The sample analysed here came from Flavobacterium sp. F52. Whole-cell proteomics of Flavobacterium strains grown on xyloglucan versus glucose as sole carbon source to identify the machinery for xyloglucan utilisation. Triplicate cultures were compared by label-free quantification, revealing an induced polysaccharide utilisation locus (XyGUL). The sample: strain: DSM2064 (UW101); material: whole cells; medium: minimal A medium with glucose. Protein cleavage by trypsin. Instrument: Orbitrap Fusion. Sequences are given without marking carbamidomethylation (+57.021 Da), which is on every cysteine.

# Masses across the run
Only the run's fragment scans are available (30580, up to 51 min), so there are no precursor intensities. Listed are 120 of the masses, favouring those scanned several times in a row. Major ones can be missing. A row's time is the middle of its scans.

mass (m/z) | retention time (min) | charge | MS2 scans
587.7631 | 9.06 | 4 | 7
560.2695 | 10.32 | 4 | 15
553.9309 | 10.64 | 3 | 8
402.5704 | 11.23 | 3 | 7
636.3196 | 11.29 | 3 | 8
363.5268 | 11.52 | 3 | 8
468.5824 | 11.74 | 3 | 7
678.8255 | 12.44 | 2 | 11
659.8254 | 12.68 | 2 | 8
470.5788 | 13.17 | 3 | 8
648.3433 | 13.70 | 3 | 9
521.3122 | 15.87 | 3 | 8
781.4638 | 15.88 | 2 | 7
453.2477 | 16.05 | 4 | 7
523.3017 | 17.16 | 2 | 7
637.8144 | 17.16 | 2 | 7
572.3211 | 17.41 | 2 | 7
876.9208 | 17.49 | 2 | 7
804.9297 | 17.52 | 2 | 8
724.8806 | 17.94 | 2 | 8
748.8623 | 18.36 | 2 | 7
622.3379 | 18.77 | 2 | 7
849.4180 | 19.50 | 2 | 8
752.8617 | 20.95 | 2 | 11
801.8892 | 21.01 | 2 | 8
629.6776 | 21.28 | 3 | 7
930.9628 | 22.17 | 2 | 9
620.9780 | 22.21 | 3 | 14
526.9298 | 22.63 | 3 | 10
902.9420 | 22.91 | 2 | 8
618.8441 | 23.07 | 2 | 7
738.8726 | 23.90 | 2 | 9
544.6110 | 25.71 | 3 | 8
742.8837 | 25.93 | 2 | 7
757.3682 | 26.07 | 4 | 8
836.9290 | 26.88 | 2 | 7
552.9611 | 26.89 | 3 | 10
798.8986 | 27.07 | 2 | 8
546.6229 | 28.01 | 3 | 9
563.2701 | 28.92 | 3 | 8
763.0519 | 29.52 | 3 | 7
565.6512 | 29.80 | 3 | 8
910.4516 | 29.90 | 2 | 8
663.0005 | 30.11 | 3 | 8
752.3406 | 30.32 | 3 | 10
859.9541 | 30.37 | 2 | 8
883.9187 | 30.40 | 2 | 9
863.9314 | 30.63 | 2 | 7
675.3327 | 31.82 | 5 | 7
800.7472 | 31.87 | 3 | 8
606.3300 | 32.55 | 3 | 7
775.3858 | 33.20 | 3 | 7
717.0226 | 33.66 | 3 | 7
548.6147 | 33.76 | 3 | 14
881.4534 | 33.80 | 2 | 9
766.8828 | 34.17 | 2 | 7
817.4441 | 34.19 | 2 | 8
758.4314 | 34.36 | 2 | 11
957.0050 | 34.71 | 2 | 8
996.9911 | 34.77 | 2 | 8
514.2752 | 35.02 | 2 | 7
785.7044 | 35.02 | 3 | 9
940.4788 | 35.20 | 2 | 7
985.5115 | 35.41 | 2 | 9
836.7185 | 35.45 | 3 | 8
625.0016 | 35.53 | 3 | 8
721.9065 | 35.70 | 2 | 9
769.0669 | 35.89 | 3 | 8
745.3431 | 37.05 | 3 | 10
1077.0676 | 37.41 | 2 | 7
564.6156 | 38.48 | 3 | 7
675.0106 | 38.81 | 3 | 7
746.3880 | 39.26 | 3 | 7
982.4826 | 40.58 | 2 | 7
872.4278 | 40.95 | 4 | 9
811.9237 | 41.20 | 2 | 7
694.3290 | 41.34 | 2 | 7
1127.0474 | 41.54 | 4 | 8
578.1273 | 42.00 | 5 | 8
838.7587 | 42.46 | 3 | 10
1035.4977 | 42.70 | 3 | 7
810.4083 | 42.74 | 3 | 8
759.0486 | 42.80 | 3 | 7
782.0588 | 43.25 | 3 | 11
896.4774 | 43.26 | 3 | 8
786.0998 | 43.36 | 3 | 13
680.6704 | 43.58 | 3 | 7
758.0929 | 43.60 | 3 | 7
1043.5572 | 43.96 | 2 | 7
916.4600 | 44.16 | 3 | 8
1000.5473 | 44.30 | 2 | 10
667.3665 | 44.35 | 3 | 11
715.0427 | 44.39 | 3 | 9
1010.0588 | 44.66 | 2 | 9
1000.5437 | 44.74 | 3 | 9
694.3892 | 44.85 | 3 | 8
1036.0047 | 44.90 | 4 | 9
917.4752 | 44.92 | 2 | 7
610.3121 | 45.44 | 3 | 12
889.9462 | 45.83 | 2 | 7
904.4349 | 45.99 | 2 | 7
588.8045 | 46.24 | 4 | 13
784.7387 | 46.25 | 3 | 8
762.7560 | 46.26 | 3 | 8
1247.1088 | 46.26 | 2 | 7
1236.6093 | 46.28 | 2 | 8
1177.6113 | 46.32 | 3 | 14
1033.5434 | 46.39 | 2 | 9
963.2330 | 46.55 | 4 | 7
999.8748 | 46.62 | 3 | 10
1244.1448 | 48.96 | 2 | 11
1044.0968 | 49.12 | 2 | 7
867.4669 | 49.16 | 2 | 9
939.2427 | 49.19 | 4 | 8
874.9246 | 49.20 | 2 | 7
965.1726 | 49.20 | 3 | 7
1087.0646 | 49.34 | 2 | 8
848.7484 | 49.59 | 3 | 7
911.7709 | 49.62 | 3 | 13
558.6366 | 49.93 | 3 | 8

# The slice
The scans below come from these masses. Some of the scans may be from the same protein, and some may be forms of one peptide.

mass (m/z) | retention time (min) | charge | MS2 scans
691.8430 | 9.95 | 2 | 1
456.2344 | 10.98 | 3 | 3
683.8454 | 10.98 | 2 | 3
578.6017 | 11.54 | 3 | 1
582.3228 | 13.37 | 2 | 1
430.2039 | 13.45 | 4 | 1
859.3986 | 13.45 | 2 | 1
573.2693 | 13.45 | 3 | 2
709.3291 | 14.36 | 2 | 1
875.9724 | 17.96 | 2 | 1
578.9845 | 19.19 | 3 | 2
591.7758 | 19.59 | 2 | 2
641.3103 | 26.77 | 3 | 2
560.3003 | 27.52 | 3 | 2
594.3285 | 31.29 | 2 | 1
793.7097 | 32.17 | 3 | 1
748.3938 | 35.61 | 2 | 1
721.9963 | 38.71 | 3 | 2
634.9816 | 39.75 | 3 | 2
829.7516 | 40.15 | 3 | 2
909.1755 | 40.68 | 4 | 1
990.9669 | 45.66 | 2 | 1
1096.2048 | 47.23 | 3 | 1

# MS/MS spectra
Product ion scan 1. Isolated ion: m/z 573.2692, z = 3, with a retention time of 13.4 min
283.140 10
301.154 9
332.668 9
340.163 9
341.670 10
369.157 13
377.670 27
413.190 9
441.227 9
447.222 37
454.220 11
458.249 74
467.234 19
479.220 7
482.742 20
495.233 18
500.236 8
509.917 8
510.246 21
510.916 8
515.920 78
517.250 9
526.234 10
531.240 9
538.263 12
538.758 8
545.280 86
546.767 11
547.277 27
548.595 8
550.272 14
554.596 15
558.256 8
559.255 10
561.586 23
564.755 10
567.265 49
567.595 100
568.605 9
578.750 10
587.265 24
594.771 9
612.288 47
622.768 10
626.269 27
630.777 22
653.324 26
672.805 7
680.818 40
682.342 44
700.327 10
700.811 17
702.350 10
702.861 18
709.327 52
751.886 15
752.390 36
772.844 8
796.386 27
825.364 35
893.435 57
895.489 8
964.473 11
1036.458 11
Interpreted peaks: y3 (458.25) | y4 (545.28) | y5 (682.34) | y5++ (341.67) | y6 (796.39) | y7 (893.44) | y7++ (447.22) | y8 (964.47) | y8++ (482.74) | y9++ (546.77) | y10++ (612.29) | y11++ (680.82) | y12++ (709.33) | y13+++ (515.92) | b3 (301.15) | b5 (495.23) | b6 (626.27) | b7++ (377.67) | b8 (825.36) | b8++ (413.19) | b10 (1036.46) | b11++ (587.27) | b12++ (630.78) | y3-NH3 (441.23) | y5-H2O++ (332.67) | y9-NH3++ (538.26) | y12-H2O++ (700.33) | y12-NH3++ (700.81) | b3-H2O (283.14) | b4-H2O (340.16) | b7-NH3++ (369.16) | b11-NH3++ (578.75) | a5 (467.23) | parent-H2O+++ (567.27) | parent-NH3+++ (567.60) | internal KGHM (454.22)
Putative peptide: GDKGHMQAPNHSPWR (prob. 0.99)

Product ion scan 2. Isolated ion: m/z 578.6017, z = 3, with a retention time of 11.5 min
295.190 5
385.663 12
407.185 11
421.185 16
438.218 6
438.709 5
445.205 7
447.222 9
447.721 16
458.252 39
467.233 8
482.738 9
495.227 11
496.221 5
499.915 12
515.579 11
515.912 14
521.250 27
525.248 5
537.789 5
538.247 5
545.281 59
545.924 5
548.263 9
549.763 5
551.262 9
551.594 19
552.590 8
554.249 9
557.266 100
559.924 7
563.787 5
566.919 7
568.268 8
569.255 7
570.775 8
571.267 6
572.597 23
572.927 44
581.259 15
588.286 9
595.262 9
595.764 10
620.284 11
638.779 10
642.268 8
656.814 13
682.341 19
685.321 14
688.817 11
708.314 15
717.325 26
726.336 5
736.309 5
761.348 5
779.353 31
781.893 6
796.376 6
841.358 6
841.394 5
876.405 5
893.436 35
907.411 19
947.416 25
Against scan 1, this peptide measures about 16.00 Da heavier. The peaks in common include that scan's b5, y3, y4, y5, y6, y7, y7++ and y8++. Moved by the same mass, divided by the ion's charge: scan 1's b6 to 642.27, b7++ to 385.66, b8 to 841.36, b8++ to 421.19, b11++ to 595.26.
Interpreted peaks: y3 (458.25) | y4 (545.28) | y5 (682.34) | y6 (796.38) | y7 (893.44) | y7++ (447.22) | y8++ (482.74) | y10++ (620.28) | y11++ (688.82) | y12++ (717.33) | y13+++ (521.25) | b5 (495.23) | b6 (642.27) | b7++ (385.66) | b8 (841.36) | b8++ (421.19) | b11++ (595.26) | b12++ (638.78) | y6-NH3 (779.35) | y7-NH3 (876.41) | y7-H2O++ (438.22) | y7-NH3++ (438.71) | y9-NH3++ (538.25) | y10-CH4SO++ (588.29) | y11-CH4SO++ (656.81) | y12-H2O++ (708.31) | a5 (467.23) | parent-CH4SO+++ (557.27) | parent-H2O+++ (572.60) | parent-NH3+++ (572.93) | b11++ 13C (595.76)
Putative peptide: GDKGHM[Oxidation]QAPNHSPWR (prob. 0.99)

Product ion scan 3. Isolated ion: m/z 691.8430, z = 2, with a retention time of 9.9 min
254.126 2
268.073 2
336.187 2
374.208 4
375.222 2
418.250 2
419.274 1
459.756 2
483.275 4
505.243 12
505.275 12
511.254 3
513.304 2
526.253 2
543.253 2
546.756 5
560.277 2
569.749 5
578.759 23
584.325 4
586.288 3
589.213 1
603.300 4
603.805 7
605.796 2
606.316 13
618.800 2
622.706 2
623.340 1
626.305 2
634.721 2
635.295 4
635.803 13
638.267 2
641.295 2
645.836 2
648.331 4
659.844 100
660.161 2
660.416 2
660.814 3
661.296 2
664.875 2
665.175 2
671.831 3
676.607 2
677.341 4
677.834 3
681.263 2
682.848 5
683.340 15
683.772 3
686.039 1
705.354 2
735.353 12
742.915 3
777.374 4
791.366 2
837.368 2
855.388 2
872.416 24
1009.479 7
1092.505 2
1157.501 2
Interpreted peaks: y5 (505.28) | y6 (606.32) | y7 (735.35) | y8 (872.42) | y9 (1009.48) | y9++ (505.24) | y10++ (578.76) | y11++ (635.30) | b3 (374.21) | b5 (648.33) | b6 (777.37) | y8-NH3 (855.39) | y10-CH4SO (1092.51) | y10-CH4SO++ (546.76) | y10-H2O++ (569.75) | y11-CH4SO++ (603.30) | y11-H2O++ (626.31) | b5-CH4SO (584.33) | parent-CH4SO++ (659.84) | parent-H2O++ (682.85) | parent-NH3++ (683.34)
Putative peptide: IIM[Oxidation]HHETSGSVR (prob. 0.99)

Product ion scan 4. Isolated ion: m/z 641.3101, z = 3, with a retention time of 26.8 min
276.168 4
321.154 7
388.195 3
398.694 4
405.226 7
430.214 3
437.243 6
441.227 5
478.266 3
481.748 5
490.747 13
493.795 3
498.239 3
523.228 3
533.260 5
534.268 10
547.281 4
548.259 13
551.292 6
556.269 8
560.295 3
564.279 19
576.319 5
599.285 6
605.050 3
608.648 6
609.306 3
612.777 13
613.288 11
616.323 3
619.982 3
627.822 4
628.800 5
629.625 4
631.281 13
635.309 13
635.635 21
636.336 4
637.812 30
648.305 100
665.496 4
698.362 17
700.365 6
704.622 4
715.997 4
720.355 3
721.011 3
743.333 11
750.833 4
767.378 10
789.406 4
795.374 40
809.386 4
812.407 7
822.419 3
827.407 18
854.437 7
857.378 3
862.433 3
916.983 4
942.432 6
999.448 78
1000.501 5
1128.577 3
Interpreted peaks: y3 (437.24) | y4 (551.29) | y5 (698.36) | y6 (827.41) | y7 (942.43) | y8 (999.45) | y9++ (564.28) | y10++ (637.81) | b3 (405.23) | b5 (648.31) | b6 (795.37) | b8++ (490.75) | b9++ (548.26) | b10++ (612.78) | b12++ (743.33) | y2-NH3 (321.15) | y4-NH3 (534.27) | y6-H2O (809.39) | y10-H2O++ (628.80) | y12-NH3++ (750.83) | b3-NH3 (388.20) | b5-NH3 (631.28) | b8-H2O++ (481.75) | a6 (767.38) | parent-H2O+++ (635.31) | parent-NH3+++ (635.64) | internal FK (276.17)
Putative peptide: RFTQDFKGDEFNVYR (prob. 0.99)

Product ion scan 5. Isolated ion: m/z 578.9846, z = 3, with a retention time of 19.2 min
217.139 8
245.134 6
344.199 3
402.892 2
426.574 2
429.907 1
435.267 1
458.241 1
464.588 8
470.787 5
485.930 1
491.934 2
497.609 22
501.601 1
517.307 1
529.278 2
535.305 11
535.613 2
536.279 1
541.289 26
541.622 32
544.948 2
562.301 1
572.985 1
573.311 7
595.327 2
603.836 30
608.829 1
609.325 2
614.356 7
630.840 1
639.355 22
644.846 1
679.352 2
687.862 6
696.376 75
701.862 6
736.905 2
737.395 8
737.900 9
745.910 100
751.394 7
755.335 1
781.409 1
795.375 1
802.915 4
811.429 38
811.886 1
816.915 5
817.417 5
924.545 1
Interpreted peaks: y5 (517.31) | y6 (614.36) | y8++ (435.27) | y9++ (470.79) | y10++ (535.31) | y11++ (603.84) | y12++ (639.36) | y13++ (696.38) | y13+++ (464.59) | y14++ (745.91) | y14+++ (497.61) | y15++ (811.43) | y15+++ (541.29) | b2 (245.13) | b3 (344.20) | b4 (458.24) | b5 (529.28) | b7 (795.38) | y11-NH3++ (595.33) | y12-NH3++ (630.84) | y13-NH3++ (687.86) | y14-H2O++ (736.91) | y14-NH3++ (737.40) | y15-NH3++ (802.92) | a2 (217.14) | parent-H2O+++ (572.99) | parent-NH3+++ (573.31) | y15+++ 13C (541.62) | y14-NH3++ 13C (737.90)
Putative peptide: IMVNAHEAVRPTGIAR (prob. 0.99)

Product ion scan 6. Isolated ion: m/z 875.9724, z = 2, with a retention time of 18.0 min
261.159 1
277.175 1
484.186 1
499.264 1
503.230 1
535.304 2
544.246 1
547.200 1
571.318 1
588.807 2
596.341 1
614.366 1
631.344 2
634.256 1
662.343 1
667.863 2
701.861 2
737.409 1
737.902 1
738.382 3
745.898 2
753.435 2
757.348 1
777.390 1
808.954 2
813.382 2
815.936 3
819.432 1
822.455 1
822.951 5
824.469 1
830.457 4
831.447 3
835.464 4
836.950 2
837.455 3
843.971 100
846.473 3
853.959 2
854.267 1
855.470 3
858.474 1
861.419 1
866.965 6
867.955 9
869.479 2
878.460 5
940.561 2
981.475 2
Compared with scan 5, this peptide measures about 16.00 Da heavier. Shared peaks include scan 5's y6, y10++ and y14++. Moved by the same mass, divided by the ion's charge: that scan's y15++ to 819.43.
Interpreted peaks: y6 (614.37) | y9 (940.56) | y10++ (535.30) | y14++ (745.90) | y15++ (819.43) | b9 (981.48) | y6-H2O (596.34) | y7-NH3 (753.44) | y14-NH3++ (737.41) | parent-CH4SO++ (843.97) | parent-H2O++ (866.97)
Putative peptide: IM[Oxidation]VNAHEAVRPTGIAR (prob. 0.90)

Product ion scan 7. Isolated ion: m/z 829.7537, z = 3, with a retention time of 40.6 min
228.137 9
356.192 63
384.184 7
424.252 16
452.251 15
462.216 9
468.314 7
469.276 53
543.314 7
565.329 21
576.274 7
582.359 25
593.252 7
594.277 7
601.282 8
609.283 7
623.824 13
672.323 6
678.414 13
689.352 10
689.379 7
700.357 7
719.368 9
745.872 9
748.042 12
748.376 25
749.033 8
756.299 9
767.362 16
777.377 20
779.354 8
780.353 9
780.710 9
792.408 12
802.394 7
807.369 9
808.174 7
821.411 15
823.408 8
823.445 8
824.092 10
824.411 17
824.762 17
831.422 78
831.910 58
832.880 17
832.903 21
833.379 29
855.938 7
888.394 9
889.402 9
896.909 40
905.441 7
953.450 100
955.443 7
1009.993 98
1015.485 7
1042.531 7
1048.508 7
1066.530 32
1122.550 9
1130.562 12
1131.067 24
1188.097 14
Interpreted peaks: y4 (462.22) | y5 (593.25) | y7 (777.38) | y8 (905.44) | y12++ (623.82) | y15++ (767.36) | y16++ (832.88) | y17++ (896.91) | y18++ (953.45) | y19++ (1009.99) | y20++ (1066.53) | y21++ (1130.56) | b2 (228.14) | b3 (356.19) | b4 (469.28) | b5 (582.36) | b16++ (855.94) | y13-H2O++ (672.32) | y17-NH3++ (888.39) | b4-NH3 (452.25) | b5-NH3 (565.33) | b6-NH3 (678.41) | internal QLII (468.31) | y16++ 13C (833.38) | y21++ 13C (1131.07)
Putative peptide: LNQLIIQMDGDKAAAQAIMDAEK (prob. 0.98)

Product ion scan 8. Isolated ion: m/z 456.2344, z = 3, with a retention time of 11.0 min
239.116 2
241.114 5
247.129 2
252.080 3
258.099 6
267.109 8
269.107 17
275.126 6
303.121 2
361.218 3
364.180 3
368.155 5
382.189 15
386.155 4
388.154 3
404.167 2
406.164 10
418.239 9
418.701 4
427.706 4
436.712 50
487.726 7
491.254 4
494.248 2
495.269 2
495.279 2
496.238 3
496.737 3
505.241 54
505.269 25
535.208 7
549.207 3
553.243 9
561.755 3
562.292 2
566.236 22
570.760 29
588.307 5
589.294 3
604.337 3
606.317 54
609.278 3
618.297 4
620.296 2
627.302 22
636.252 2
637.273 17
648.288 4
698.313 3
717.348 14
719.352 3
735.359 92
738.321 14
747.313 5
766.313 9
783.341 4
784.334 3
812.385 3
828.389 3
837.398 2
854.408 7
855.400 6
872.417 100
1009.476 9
Against scan 3, this peptide measures about 15.99 Da lighter. The peaks in common include that scan's y5, y6, y7, y8, y9 and y9++. Moved by the same mass, divided by the ion's charge: that scan's y10++ to 570.76, y11++ to 627.30.
Interpreted peaks: y3 (361.22) | y4 (418.24) | y5 (505.27) | y6 (606.32) | y7 (735.36) | y8 (872.42) | y8++ (436.71) | y9 (1009.48) | y9++ (505.24) | y10++ (570.76) | y11++ (627.30) | b4 (495.27) | y6-H2O (588.31) | y6-NH3 (589.29) | y7-H2O (717.35) | y8-H2O (854.41) | y8-H2O++ (427.71) | y9-H2O++ (496.24) | y10-H2O++ (561.76) | y11-H2O++ (618.30) | internal HH-CO (247.13) | internal HE (267.11) | internal MH (269.11) | internal HH (275.13) | internal HET (368.16) | internal IMH (382.19) | internal HHE-H2O (386.16) | internal HHE (404.17) | internal MHH (406.16) | internal MHHE (535.21) | y9-H2O++ 13C (496.74)
Putative peptide: IIMHHETSGSVR (prob. 0.99)

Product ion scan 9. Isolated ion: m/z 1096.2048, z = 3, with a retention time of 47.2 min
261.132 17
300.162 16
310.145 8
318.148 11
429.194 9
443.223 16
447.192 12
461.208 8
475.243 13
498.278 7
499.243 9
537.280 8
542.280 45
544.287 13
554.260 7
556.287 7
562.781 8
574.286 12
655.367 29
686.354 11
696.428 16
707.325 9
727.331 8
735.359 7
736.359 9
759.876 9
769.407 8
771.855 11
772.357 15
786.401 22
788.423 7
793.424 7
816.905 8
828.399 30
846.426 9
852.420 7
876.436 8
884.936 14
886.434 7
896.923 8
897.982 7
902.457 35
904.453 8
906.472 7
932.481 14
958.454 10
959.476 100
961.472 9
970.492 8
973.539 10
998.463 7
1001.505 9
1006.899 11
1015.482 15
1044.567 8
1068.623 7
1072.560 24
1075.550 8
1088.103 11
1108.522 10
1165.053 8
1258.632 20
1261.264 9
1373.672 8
Interpreted peaks: y5 (475.24) | y9 (902.46) | y10 (959.48) | y11 (1072.56) | y13 (1258.63) | y14++ (686.35) | y15++ (759.88) | b4 (429.19) | b5 (542.28) | b6 (655.37) | b7 (786.40) | b9 (1015.48) | y8-NH3 (828.40) | y9-NH3++ (443.22) | b9-NH3 (998.46) | internal M[Oxidation]IG (318.15) | internal M[Oxidation]IGE (447.19)
Putative peptide: EAVELLMNDPETEAIIM[Oxidation]IGEIGGQLEADAAK (prob. 0.90)

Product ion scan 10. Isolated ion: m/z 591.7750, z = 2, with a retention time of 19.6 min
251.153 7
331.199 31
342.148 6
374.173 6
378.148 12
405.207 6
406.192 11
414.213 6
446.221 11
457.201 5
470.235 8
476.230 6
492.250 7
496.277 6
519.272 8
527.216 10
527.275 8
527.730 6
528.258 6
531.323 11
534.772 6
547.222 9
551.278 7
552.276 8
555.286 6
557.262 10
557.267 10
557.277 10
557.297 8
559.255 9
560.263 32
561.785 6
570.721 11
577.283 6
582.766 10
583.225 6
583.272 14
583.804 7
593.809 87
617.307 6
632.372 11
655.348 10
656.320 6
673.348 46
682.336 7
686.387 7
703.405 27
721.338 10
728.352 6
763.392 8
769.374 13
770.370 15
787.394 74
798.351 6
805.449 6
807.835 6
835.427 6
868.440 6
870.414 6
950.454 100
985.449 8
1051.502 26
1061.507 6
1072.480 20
Interpreted peaks: y3 (331.20) | y4 (446.22) | y5 (560.26) | y6 (673.35) | y7 (787.39) | y8 (950.45) | y9 (1051.50) | y6-H2O (655.35) | y6-NH3 (656.32) | y7-H2O (769.37) | y7-NH3 (770.37) | b3-H2O (378.15) | parent-H2O++ (582.77) | parent-NH3++ (583.27) | internal NLND (457.20)
Putative peptide: MTYNLNDPSK (prob. 0.99)
Likely co-fragmented peptide: LHYIQTDTTATLDRK/3 at m/z 592.65, with b3 (414.21) | y4 (531.32) | y5 (632.37) | y6 (703.41)

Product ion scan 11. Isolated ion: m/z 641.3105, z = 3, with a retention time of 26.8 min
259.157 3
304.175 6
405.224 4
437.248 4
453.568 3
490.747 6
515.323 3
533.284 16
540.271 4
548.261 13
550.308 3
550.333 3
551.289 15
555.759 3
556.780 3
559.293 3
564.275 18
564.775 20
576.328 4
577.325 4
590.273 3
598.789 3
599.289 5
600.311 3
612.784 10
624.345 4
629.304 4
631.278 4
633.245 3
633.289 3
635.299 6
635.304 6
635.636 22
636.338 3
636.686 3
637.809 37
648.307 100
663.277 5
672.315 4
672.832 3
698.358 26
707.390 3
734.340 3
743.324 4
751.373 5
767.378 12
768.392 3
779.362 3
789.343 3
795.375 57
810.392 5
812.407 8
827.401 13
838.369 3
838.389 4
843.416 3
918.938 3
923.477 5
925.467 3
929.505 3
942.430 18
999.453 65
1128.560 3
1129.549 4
Same precursor as scan 4 and at about the same time. The peaks in common include scan 4's y3, y4, y5, y6, y7, y8, y9++ and y10++.
Interpreted peaks: y3 (437.25) | y4 (551.29) | y5 (698.36) | y6 (827.40) | y7 (942.43) | y8 (999.45) | y9++ (564.28) | y10++ (637.81) | b2 (304.18) | b3 (405.22) | b4 (533.28) | b5 (648.31) | b6 (795.38) | b7 (923.48) | b8++ (490.75) | b9++ (548.26) | b10++ (612.78) | y9-NH3++ (555.76) | y10-NH3++ (629.30) | b5-NH3 (631.28) | b12-H2O++ (734.34) | a6 (767.38) | parent-H2O+++ (635.30) | parent-NH3+++ (635.64) | y9++ 13C (564.78)
Putative peptide: RFTQDFKGDEFNVYR (prob. 0.99)

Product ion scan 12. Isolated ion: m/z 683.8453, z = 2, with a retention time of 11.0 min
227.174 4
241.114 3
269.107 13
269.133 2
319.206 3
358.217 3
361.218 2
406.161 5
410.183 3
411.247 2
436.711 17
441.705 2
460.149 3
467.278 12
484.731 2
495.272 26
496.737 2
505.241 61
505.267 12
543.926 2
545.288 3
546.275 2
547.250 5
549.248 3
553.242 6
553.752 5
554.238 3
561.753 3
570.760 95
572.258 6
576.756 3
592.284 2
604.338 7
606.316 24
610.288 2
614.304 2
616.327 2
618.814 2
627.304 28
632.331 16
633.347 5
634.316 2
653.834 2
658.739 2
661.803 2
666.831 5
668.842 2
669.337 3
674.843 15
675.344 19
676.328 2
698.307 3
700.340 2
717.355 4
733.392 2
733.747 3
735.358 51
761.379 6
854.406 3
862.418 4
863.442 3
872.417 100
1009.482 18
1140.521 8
The same neutral mass as scan 8, at another charge and at about the same time. Shared peaks include that scan's y6, y7, y8, y8++, y9, y9++, y10++ and y11++.
Interpreted peaks: y3 (361.22) | y5 (505.27) | y6 (606.32) | y7 (735.36) | y8 (872.42) | y8++ (436.71) | y9 (1009.48) | y9++ (505.24) | y10 (1140.52) | y10++ (570.76) | y11++ (627.30) | b2 (227.17) | b3 (358.22) | b4 (495.27) | b5 (632.33) | b6 (761.38) | b7 (862.42) | b10++ (547.25) | y7-H2O (717.36) | y8-H2O (854.41) | y10-H2O++ (561.75) | a4 (467.28) | a5 (604.34) | parent-H2O++ (674.84) | internal MH (269.11) | internal MHH (406.16) | parent-H2O++ 13C (675.34)
Putative peptide: IIMHHETSGSVR (prob. 0.99)

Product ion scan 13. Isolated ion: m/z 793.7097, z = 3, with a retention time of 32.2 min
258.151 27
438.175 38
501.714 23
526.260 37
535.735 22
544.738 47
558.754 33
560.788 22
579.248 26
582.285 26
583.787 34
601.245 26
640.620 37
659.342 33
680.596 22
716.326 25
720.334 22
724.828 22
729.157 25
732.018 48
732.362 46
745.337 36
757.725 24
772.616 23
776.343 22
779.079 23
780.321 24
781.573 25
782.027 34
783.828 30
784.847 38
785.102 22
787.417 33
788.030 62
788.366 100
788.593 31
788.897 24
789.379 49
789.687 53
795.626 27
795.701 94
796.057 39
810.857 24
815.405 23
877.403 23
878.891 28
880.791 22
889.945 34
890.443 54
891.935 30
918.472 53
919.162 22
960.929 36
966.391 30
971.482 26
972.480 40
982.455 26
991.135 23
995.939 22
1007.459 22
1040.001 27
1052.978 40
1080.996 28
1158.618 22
Interpreted peaks: y8++ (526.26) | y14++ (889.95) | y15++ (971.48) | y16++ (1040.00) | b4 (438.18) | b5 (601.25) | b8++ (501.71) | b14++ (878.89) | b16++ (995.94) | b12-NH3++ (724.83) | parent-NH3+++ (788.03) | parent-NH3+++ 13C (788.37) | y14++ 13C (890.44)
Putative peptide: GENHYSQWIVNHYQYAIEK (prob. 0.90)

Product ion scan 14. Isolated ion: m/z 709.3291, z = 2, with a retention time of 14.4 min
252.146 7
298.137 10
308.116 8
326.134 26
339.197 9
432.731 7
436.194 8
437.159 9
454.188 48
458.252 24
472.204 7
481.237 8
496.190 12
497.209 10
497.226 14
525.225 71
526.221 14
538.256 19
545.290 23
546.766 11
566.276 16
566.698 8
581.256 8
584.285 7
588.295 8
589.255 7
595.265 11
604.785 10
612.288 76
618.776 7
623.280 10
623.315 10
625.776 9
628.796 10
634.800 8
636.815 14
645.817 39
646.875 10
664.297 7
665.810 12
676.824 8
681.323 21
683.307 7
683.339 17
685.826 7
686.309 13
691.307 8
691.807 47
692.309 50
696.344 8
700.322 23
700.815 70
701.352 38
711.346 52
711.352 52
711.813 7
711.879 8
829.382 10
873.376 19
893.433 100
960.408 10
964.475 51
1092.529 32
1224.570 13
Compared with scan 1, the neutral mass is about 300.14 Da lighter. The peaks in common include that scan's y3, y4, y7, y8, y9++ and y10++. Moved by the same mass: scan 1's b6 to 326.13 (b3 here), b8 to 525.23 (b5 here).
Interpreted peaks: y3 (458.25) | y4 (545.29) | y7 (893.43) | y8 (964.48) | y9 (1092.53) | y9++ (546.77) | y10++ (612.29) | b3 (326.13) | b4 (454.19) | b5 (525.23) | b8 (873.38) | b9 (960.41) | y9-NH3++ (538.26) | b3-H2O (308.12) | b4-NH3 (437.16) | b9-NH3++ (472.20) | a3 (298.14) | a5 (497.23) | parent-H2O++ (700.32) | parent-NH3++ (700.82) | internal PNHS (436.19)
Putative peptide: GHMQAPNHSPWR (prob. 0.99)

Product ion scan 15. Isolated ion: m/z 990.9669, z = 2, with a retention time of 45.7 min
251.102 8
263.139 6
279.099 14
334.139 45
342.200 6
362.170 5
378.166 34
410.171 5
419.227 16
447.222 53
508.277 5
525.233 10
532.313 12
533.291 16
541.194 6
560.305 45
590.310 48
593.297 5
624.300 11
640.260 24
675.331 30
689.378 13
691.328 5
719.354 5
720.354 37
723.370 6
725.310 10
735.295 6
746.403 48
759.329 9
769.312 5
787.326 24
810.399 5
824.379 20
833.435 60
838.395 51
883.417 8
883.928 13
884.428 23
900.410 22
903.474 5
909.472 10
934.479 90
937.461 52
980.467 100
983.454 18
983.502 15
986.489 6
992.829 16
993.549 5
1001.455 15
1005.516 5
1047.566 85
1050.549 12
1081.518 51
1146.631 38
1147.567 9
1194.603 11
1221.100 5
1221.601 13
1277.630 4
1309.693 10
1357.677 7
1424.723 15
Interpreted peaks: y4 (508.28) | y6 (720.35) | y7 (883.42) | y8 (980.47) | y9 (1081.52) | y10 (1194.60) | b2 (279.10) | b3 (378.17) | b4 (525.23) | b5 (640.26) | b6 (787.33) | b7 (900.41) | b8 (1001.46) | b6-H2O (769.31) | b8-H2O (983.45) | a2 (251.10) | a6 (759.33) | internal VFD (362.17) | internal FDF (410.17) | internal PYPDFD (735.30)
Putative peptide: DYVFDFLTPYPDFDVK (prob. 0.99)

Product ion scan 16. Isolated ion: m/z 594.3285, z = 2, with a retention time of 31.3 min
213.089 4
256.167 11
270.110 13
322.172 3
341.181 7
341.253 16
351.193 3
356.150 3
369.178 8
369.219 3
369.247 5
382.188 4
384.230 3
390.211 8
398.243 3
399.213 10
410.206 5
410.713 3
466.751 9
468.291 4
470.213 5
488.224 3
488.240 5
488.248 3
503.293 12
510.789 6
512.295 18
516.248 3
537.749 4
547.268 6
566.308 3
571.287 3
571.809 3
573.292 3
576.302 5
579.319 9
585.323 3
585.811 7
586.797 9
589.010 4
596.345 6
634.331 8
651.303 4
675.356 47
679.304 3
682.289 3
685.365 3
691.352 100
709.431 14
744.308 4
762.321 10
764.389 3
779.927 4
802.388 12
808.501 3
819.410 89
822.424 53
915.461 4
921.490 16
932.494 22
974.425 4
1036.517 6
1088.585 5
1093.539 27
Interpreted peaks: y3 (390.21) | y4 (503.29) | y5 (634.33) | y6 (691.35) | y7 (819.41) | y7++ (410.21) | y8 (932.49) | y8++ (466.75) | y10 (1088.59) | b3 (256.17) | b4 (369.25) | b7 (685.37) | y7-NH3 (802.39) | y8-NH3 (915.46) | a4 (341.25) | parent-H2O++ (585.32) | parent-NH3++ (585.81)
Putative peptide: VGVIQGMLTNR (prob. 0.99)

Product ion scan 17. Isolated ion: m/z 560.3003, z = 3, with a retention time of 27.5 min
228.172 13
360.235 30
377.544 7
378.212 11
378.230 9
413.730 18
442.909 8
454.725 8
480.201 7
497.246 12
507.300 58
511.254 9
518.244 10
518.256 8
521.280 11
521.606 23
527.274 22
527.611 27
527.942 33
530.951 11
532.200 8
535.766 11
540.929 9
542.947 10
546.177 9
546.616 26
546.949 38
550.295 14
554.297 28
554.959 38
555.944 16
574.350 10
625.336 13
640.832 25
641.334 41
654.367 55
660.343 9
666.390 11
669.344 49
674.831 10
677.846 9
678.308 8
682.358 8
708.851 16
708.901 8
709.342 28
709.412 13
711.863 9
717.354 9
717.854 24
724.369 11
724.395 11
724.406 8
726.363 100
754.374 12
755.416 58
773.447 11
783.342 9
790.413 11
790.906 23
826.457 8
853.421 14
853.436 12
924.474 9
Interpreted peaks: y3 (360.24) | y4 (507.30) | y5 (654.37) | y6 (755.42) | y6++ (378.21) | y7 (826.46) | y7++ (413.73) | y9++ (535.77) | y11++ (640.83) | y12++ (669.34) | y13++ (726.36) | y14++ (790.41) | y14+++ (527.27) | b2 (228.17) | b7 (724.40) | b8 (853.44) | b9 (924.47) | b12++ (660.34) | y13-H2O++ (717.35) | y13-NH3++ (717.85) | parent-H2O+++ (554.30) | y14+++ 13C (527.61) | y14+++ 13C2 (527.94)
Putative peptide: VKNGPLDEATFFGKR (prob. 0.99)

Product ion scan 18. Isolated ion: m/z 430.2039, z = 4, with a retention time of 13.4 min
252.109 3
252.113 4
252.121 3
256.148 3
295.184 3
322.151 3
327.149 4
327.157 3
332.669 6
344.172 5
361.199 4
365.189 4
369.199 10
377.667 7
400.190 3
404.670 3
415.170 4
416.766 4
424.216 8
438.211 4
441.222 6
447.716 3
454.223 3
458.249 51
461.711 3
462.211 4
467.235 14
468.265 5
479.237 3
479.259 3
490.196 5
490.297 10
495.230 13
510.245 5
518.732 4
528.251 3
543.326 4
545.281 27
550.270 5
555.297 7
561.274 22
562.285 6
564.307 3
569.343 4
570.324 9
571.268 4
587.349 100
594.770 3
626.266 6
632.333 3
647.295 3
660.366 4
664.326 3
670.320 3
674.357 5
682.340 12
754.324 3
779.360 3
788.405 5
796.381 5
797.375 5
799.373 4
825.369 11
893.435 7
Same neutral mass as scan 1, in a different charge state and at about the same time. Shared peaks include that scan's b6, b7++, b8, y3, y4, y5, y6 and y7.
Interpreted peaks: y2 (361.20) | y3 (458.25) | y4 (545.28) | y5 (682.34) | y6 (796.38) | y7 (893.44) | b5 (495.23) | b6 (626.27) | b7 (754.32) | b7++ (377.67) | b7+++ (252.11) | b8 (825.37) | b9++ (461.71) | b10++ (518.73) | y2-NH3 (344.17) | y3-NH3 (441.22) | y4-NH3 (528.25) | y5-H2O (664.33) | y5-H2O++ (332.67) | y6-NH3 (779.36) | y7-H2O++ (438.21) | b8-NH3++ (404.67) | a5 (467.24) | a8 (797.38) | internal HSP (322.15) | internal KGHM (454.22)
Putative peptide: GDKGHMQAPNHSPWR (prob. 0.99)

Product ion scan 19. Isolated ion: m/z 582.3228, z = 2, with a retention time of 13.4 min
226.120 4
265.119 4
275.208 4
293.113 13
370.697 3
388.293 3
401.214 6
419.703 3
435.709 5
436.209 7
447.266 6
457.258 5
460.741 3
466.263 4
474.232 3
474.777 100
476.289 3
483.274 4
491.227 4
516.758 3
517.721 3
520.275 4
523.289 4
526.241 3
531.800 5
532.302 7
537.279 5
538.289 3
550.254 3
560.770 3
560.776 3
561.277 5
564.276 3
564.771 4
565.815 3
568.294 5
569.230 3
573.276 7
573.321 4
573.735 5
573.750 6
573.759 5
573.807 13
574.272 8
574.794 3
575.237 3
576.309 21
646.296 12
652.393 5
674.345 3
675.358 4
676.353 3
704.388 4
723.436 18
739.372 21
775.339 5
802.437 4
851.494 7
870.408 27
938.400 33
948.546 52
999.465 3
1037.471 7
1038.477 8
Interpreted peaks: y2 (275.21) | y3 (388.29) | y5 (652.39) | y6 (723.44) | y7 (851.49) | y8 (948.55) | y8++ (474.78) | y9++ (531.80) | y8-NH3++ (466.26) | y9-NH3++ (523.29) | parent-H2O++ (573.32) | parent-NH3++ (573.81) | internal YT (265.12) | internal PQAYTI (674.35)
Putative peptide: TNPQAYTIKK (prob. 0.99)
Likely co-fragmented peptide: YEMYEGSKR/2 at m/z 581.76, with b2 (293.11) | y4 (447.27) | y5 (576.31) | y6 (739.37) | y7 (870.41)

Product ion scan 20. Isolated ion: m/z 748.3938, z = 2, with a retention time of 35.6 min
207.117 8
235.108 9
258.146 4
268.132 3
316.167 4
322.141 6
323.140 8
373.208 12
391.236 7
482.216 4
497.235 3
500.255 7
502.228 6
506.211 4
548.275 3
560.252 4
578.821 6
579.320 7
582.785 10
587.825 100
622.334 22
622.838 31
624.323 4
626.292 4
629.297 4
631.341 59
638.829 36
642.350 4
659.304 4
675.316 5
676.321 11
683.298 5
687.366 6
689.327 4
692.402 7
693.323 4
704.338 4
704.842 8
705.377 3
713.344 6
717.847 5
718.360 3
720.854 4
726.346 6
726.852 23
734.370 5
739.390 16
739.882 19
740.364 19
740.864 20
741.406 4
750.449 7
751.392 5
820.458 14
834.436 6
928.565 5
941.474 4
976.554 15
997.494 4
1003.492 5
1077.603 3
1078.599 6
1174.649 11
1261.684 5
Interpreted peaks: y3 (391.24) | y6 (692.40) | y7 (820.46) | y9 (976.55) | y10 (1077.60) | y11 (1174.65) | y11++ (587.83) | y12 (1261.68) | y12++ (631.34) | b2 (235.11) | b3 (322.14) | b7 (676.32) | y11-H2O++ (578.82) | y11-NH3++ (579.32) | y12-H2O++ (622.33) | y12-NH3++ (622.84) | b5-H2O (502.23) | parent-H2O++ (739.39) | parent-NH3++ (739.88) | internal TGV (258.15)
Putative peptide: SFSPTGVQTSLMLK (prob. 0.99)

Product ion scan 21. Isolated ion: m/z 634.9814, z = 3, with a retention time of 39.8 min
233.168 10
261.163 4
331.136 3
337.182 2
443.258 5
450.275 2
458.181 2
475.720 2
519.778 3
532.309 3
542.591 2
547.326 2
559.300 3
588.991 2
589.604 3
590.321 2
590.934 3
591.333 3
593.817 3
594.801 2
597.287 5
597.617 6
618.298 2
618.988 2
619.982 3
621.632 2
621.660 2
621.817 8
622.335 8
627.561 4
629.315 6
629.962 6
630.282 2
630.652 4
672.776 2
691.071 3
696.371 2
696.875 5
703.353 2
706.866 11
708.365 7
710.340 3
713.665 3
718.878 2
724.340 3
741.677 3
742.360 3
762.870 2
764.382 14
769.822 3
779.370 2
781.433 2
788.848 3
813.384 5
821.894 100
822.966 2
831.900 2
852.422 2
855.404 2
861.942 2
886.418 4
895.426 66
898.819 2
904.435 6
Interpreted peaks: y4 (443.26) | y5 (590.32) | y8++ (519.78) | y10++ (621.82) | y12++ (706.87) | y13++ (764.38) | y14++ (821.89) | y15++ (895.43) | y15+++ (597.29) | b2 (261.16) | b13++ (779.37) | y14-NH3++ (813.38) | y15-H2O++ (886.42) | a2 (233.17) | parent-NH3+++ (629.32) | y15+++ 13C (597.62)
Putative peptide: LFDDGLGFRYEFPAQK (prob. 0.99)

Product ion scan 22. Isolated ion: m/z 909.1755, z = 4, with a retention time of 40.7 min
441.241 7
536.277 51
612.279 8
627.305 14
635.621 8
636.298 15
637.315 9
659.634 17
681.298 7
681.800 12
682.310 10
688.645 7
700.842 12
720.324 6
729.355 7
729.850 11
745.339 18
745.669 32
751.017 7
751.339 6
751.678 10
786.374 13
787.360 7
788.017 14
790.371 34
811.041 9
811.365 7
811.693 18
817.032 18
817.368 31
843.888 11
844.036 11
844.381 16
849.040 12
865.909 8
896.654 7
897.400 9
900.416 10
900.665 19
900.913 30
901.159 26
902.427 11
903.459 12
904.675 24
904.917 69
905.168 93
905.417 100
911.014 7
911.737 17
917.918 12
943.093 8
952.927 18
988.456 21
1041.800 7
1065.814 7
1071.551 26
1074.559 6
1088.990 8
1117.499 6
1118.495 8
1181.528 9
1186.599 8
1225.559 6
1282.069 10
Interpreted peaks: y3 (441.24) | y5 (627.31) | y6 (790.37) | y7 (903.46) | y9 (1071.55) | y9++ (536.28) | y12++ (700.84) | y13++ (729.36) | b13++ (681.30) | b15++ (786.37) | b16++ (843.89) | b18++ (952.93) | b18+++ (635.62) | b19++ (988.46) | b21++ (1088.99) | b22++ (1117.50) | b22+++ (745.34) | b23++ (1181.53) | b23+++ (788.02) | b24+++ (817.03) | b25++ (1282.07) | parent-H2O++++ (904.68) | parent-NH3++++ (904.92) | y13++ 13C (729.85) | b22+++ 13C (745.67) | b24+++ 13C (817.37) | parent-NH3++++ 13C (905.17) | parent-NH3++++ 13C2 (905.42)
Putative peptide: GSDVKFEDSHGTTPIDFAASNGQSNPALYDAFFK (prob. 0.90)

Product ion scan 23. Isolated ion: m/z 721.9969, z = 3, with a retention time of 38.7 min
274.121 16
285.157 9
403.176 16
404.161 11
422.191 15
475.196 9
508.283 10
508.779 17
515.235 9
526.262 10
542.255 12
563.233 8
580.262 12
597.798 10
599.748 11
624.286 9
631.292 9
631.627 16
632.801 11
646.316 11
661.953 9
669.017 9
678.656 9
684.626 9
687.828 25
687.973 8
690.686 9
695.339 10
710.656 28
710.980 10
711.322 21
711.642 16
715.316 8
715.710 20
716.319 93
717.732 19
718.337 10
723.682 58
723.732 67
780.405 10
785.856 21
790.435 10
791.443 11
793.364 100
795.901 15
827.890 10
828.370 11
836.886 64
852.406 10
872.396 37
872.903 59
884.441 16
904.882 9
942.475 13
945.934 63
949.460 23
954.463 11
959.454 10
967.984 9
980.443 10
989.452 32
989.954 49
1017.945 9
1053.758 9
Interpreted peaks: y7 (852.41) | y8 (949.46) | y13++ (793.36) | y14++ (836.89) | y15++ (872.40) | y16++ (945.93) | y17++ (989.45) | b2 (274.12) | y14-H2O++ (827.89) | y14-NH3++ (828.37) | y17-H2O++ (980.44) | b3-H2O (403.18) | parent-NH3+++ (716.32) | y15++ 13C (872.90) | y17++ 13C (989.95)
Putative peptide: WSFASPDWHTPYAENDIK (prob. 0.90)

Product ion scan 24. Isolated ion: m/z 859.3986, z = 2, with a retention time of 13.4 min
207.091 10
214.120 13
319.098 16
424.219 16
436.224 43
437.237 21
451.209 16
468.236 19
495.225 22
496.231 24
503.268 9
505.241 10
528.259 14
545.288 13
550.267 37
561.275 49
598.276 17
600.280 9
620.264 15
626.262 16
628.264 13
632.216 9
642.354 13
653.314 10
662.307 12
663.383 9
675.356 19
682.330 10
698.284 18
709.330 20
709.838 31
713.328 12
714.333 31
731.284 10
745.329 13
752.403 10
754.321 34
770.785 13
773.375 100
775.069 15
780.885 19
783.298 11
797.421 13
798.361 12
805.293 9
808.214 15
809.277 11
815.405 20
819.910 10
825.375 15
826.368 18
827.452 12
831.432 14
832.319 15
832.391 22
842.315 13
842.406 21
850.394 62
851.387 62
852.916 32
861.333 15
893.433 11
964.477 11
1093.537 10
The same neutral mass as scan 1, in a different charge state and at about the same time. Shared peaks include scan 1's b5, b6, b8, y4, y5, y7, y8 and y12++.
Interpreted peaks: y4 (545.29) | y5 (682.33) | y7 (893.43) | y8 (964.48) | y12++ (709.33) | y13++ (773.38) | b5 (495.23) | b6 (626.26) | b7 (754.32) | b8 (825.38) | y4-NH3 (528.26) | a6 (598.28) | parent-H2O++ (850.39) | y12++ 13C (709.84)
Putative peptide: GDKGHMQAPNHSPWR (prob. 0.99)

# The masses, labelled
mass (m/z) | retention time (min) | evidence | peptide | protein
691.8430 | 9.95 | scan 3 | IIM[Oxidation]HHETSGSVR | Glycosyl-hydrolase 97 C-terminal, oligomerisation (A0ABY0L7G3)
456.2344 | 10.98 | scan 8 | IIMHHETSGSVR | Glycosyl-hydrolase 97 C-terminal, oligomerisation (A0ABY0L7G3)
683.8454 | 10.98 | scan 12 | IIMHHETSGSVR | Glycosyl-hydrolase 97 C-terminal, oligomerisation (A0ABY0L7G3)
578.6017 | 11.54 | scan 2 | GDKGHM[Oxidation]QAPNHSPWR | Glycosyl-hydrolase 97 C-terminal, oligomerisation (A0ABY0L7G3)
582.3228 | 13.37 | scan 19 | TNPQAYTIKK | Glycosyl-hydrolase 97 C-terminal, oligomerisation (A0ABY0L7G3)
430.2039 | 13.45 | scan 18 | GDKGHMQAPNHSPWR | Glycosyl-hydrolase 97 C-terminal, oligomerisation (A0ABY0L7G3)
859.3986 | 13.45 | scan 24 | GDKGHMQAPNHSPWR | Glycosyl-hydrolase 97 C-terminal, oligomerisation (A0ABY0L7G3)
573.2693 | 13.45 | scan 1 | GDKGHMQAPNHSPWR | Glycosyl-hydrolase 97 C-terminal, oligomerisation (A0ABY0L7G3)
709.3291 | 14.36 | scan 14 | GHMQAPNHSPWR | Glycosyl-hydrolase 97 C-terminal, oligomerisation (A0ABY0L7G3)
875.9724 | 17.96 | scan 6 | IM[Oxidation]VNAHEAVRPTGIAR | Glycosyl-hydrolase 97 C-terminal, oligomerisation (A0ABY0L7G3)
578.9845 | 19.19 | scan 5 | IMVNAHEAVRPTGIAR | Glycosyl-hydrolase 97 C-terminal, oligomerisation (A0ABY0L7G3)
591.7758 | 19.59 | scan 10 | MTYNLNDPSK | Glycosyl-hydrolase 97 C-terminal, oligomerisation (A0ABY0L7G3)
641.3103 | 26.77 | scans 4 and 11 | RFTQDFKGDEFNVYR | -
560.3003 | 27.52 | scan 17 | VKNGPLDEATFFGKR | -
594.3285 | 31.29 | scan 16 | VGVIQGMLTNR | -
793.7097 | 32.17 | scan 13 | GENHYSQWIVNHYQYAIEK | Glycosyl-hydrolase 97 C-terminal, oligomerisation (A0ABY0L7G3)
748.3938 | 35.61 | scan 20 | SFSPTGVQTSLMLK | Glycosyl-hydrolase 97 C-terminal, oligomerisation (A0ABY0L7G3)
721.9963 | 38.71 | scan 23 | WSFASPDWHTPYAENDIK | -
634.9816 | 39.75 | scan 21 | LFDDGLGFRYEFPAQK | Glycosyl-hydrolase 97 C-terminal, oligomerisation (A0ABY0L7G3)
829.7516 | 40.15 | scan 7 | LNQLIIQMDGDKAAAQAIMDAEK | -
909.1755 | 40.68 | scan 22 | GSDVKFEDSHGTTPIDFAASNGQSNPALYDAFFK | -
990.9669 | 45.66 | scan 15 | DYVFDFLTPYPDFDVK | Glycosyl-hydrolase 97 C-terminal, oligomerisation (A0ABY0L7G3)
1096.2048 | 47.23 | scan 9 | EAVELLMNDPETEAIIM[Oxidation]IGEIGGQLEADAAK | -

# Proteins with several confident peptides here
- Scans 1, 2, 3, 5, 6, 8, 10, 12, 13, 14, 15, 18, 19, 20, 21 and 24: 10 peptides of Glycosyl-hydrolase 97 C-terminal, oligomerisation (SAMN02927916_0531, A0ABY0L7G3, Flavobacterium anhuiense). These scans cover residues 124-139, 199-212, 253-267, 283-292, 383-398, 411-422, 455-473, 479-494 and 668-677 of its 704 residues.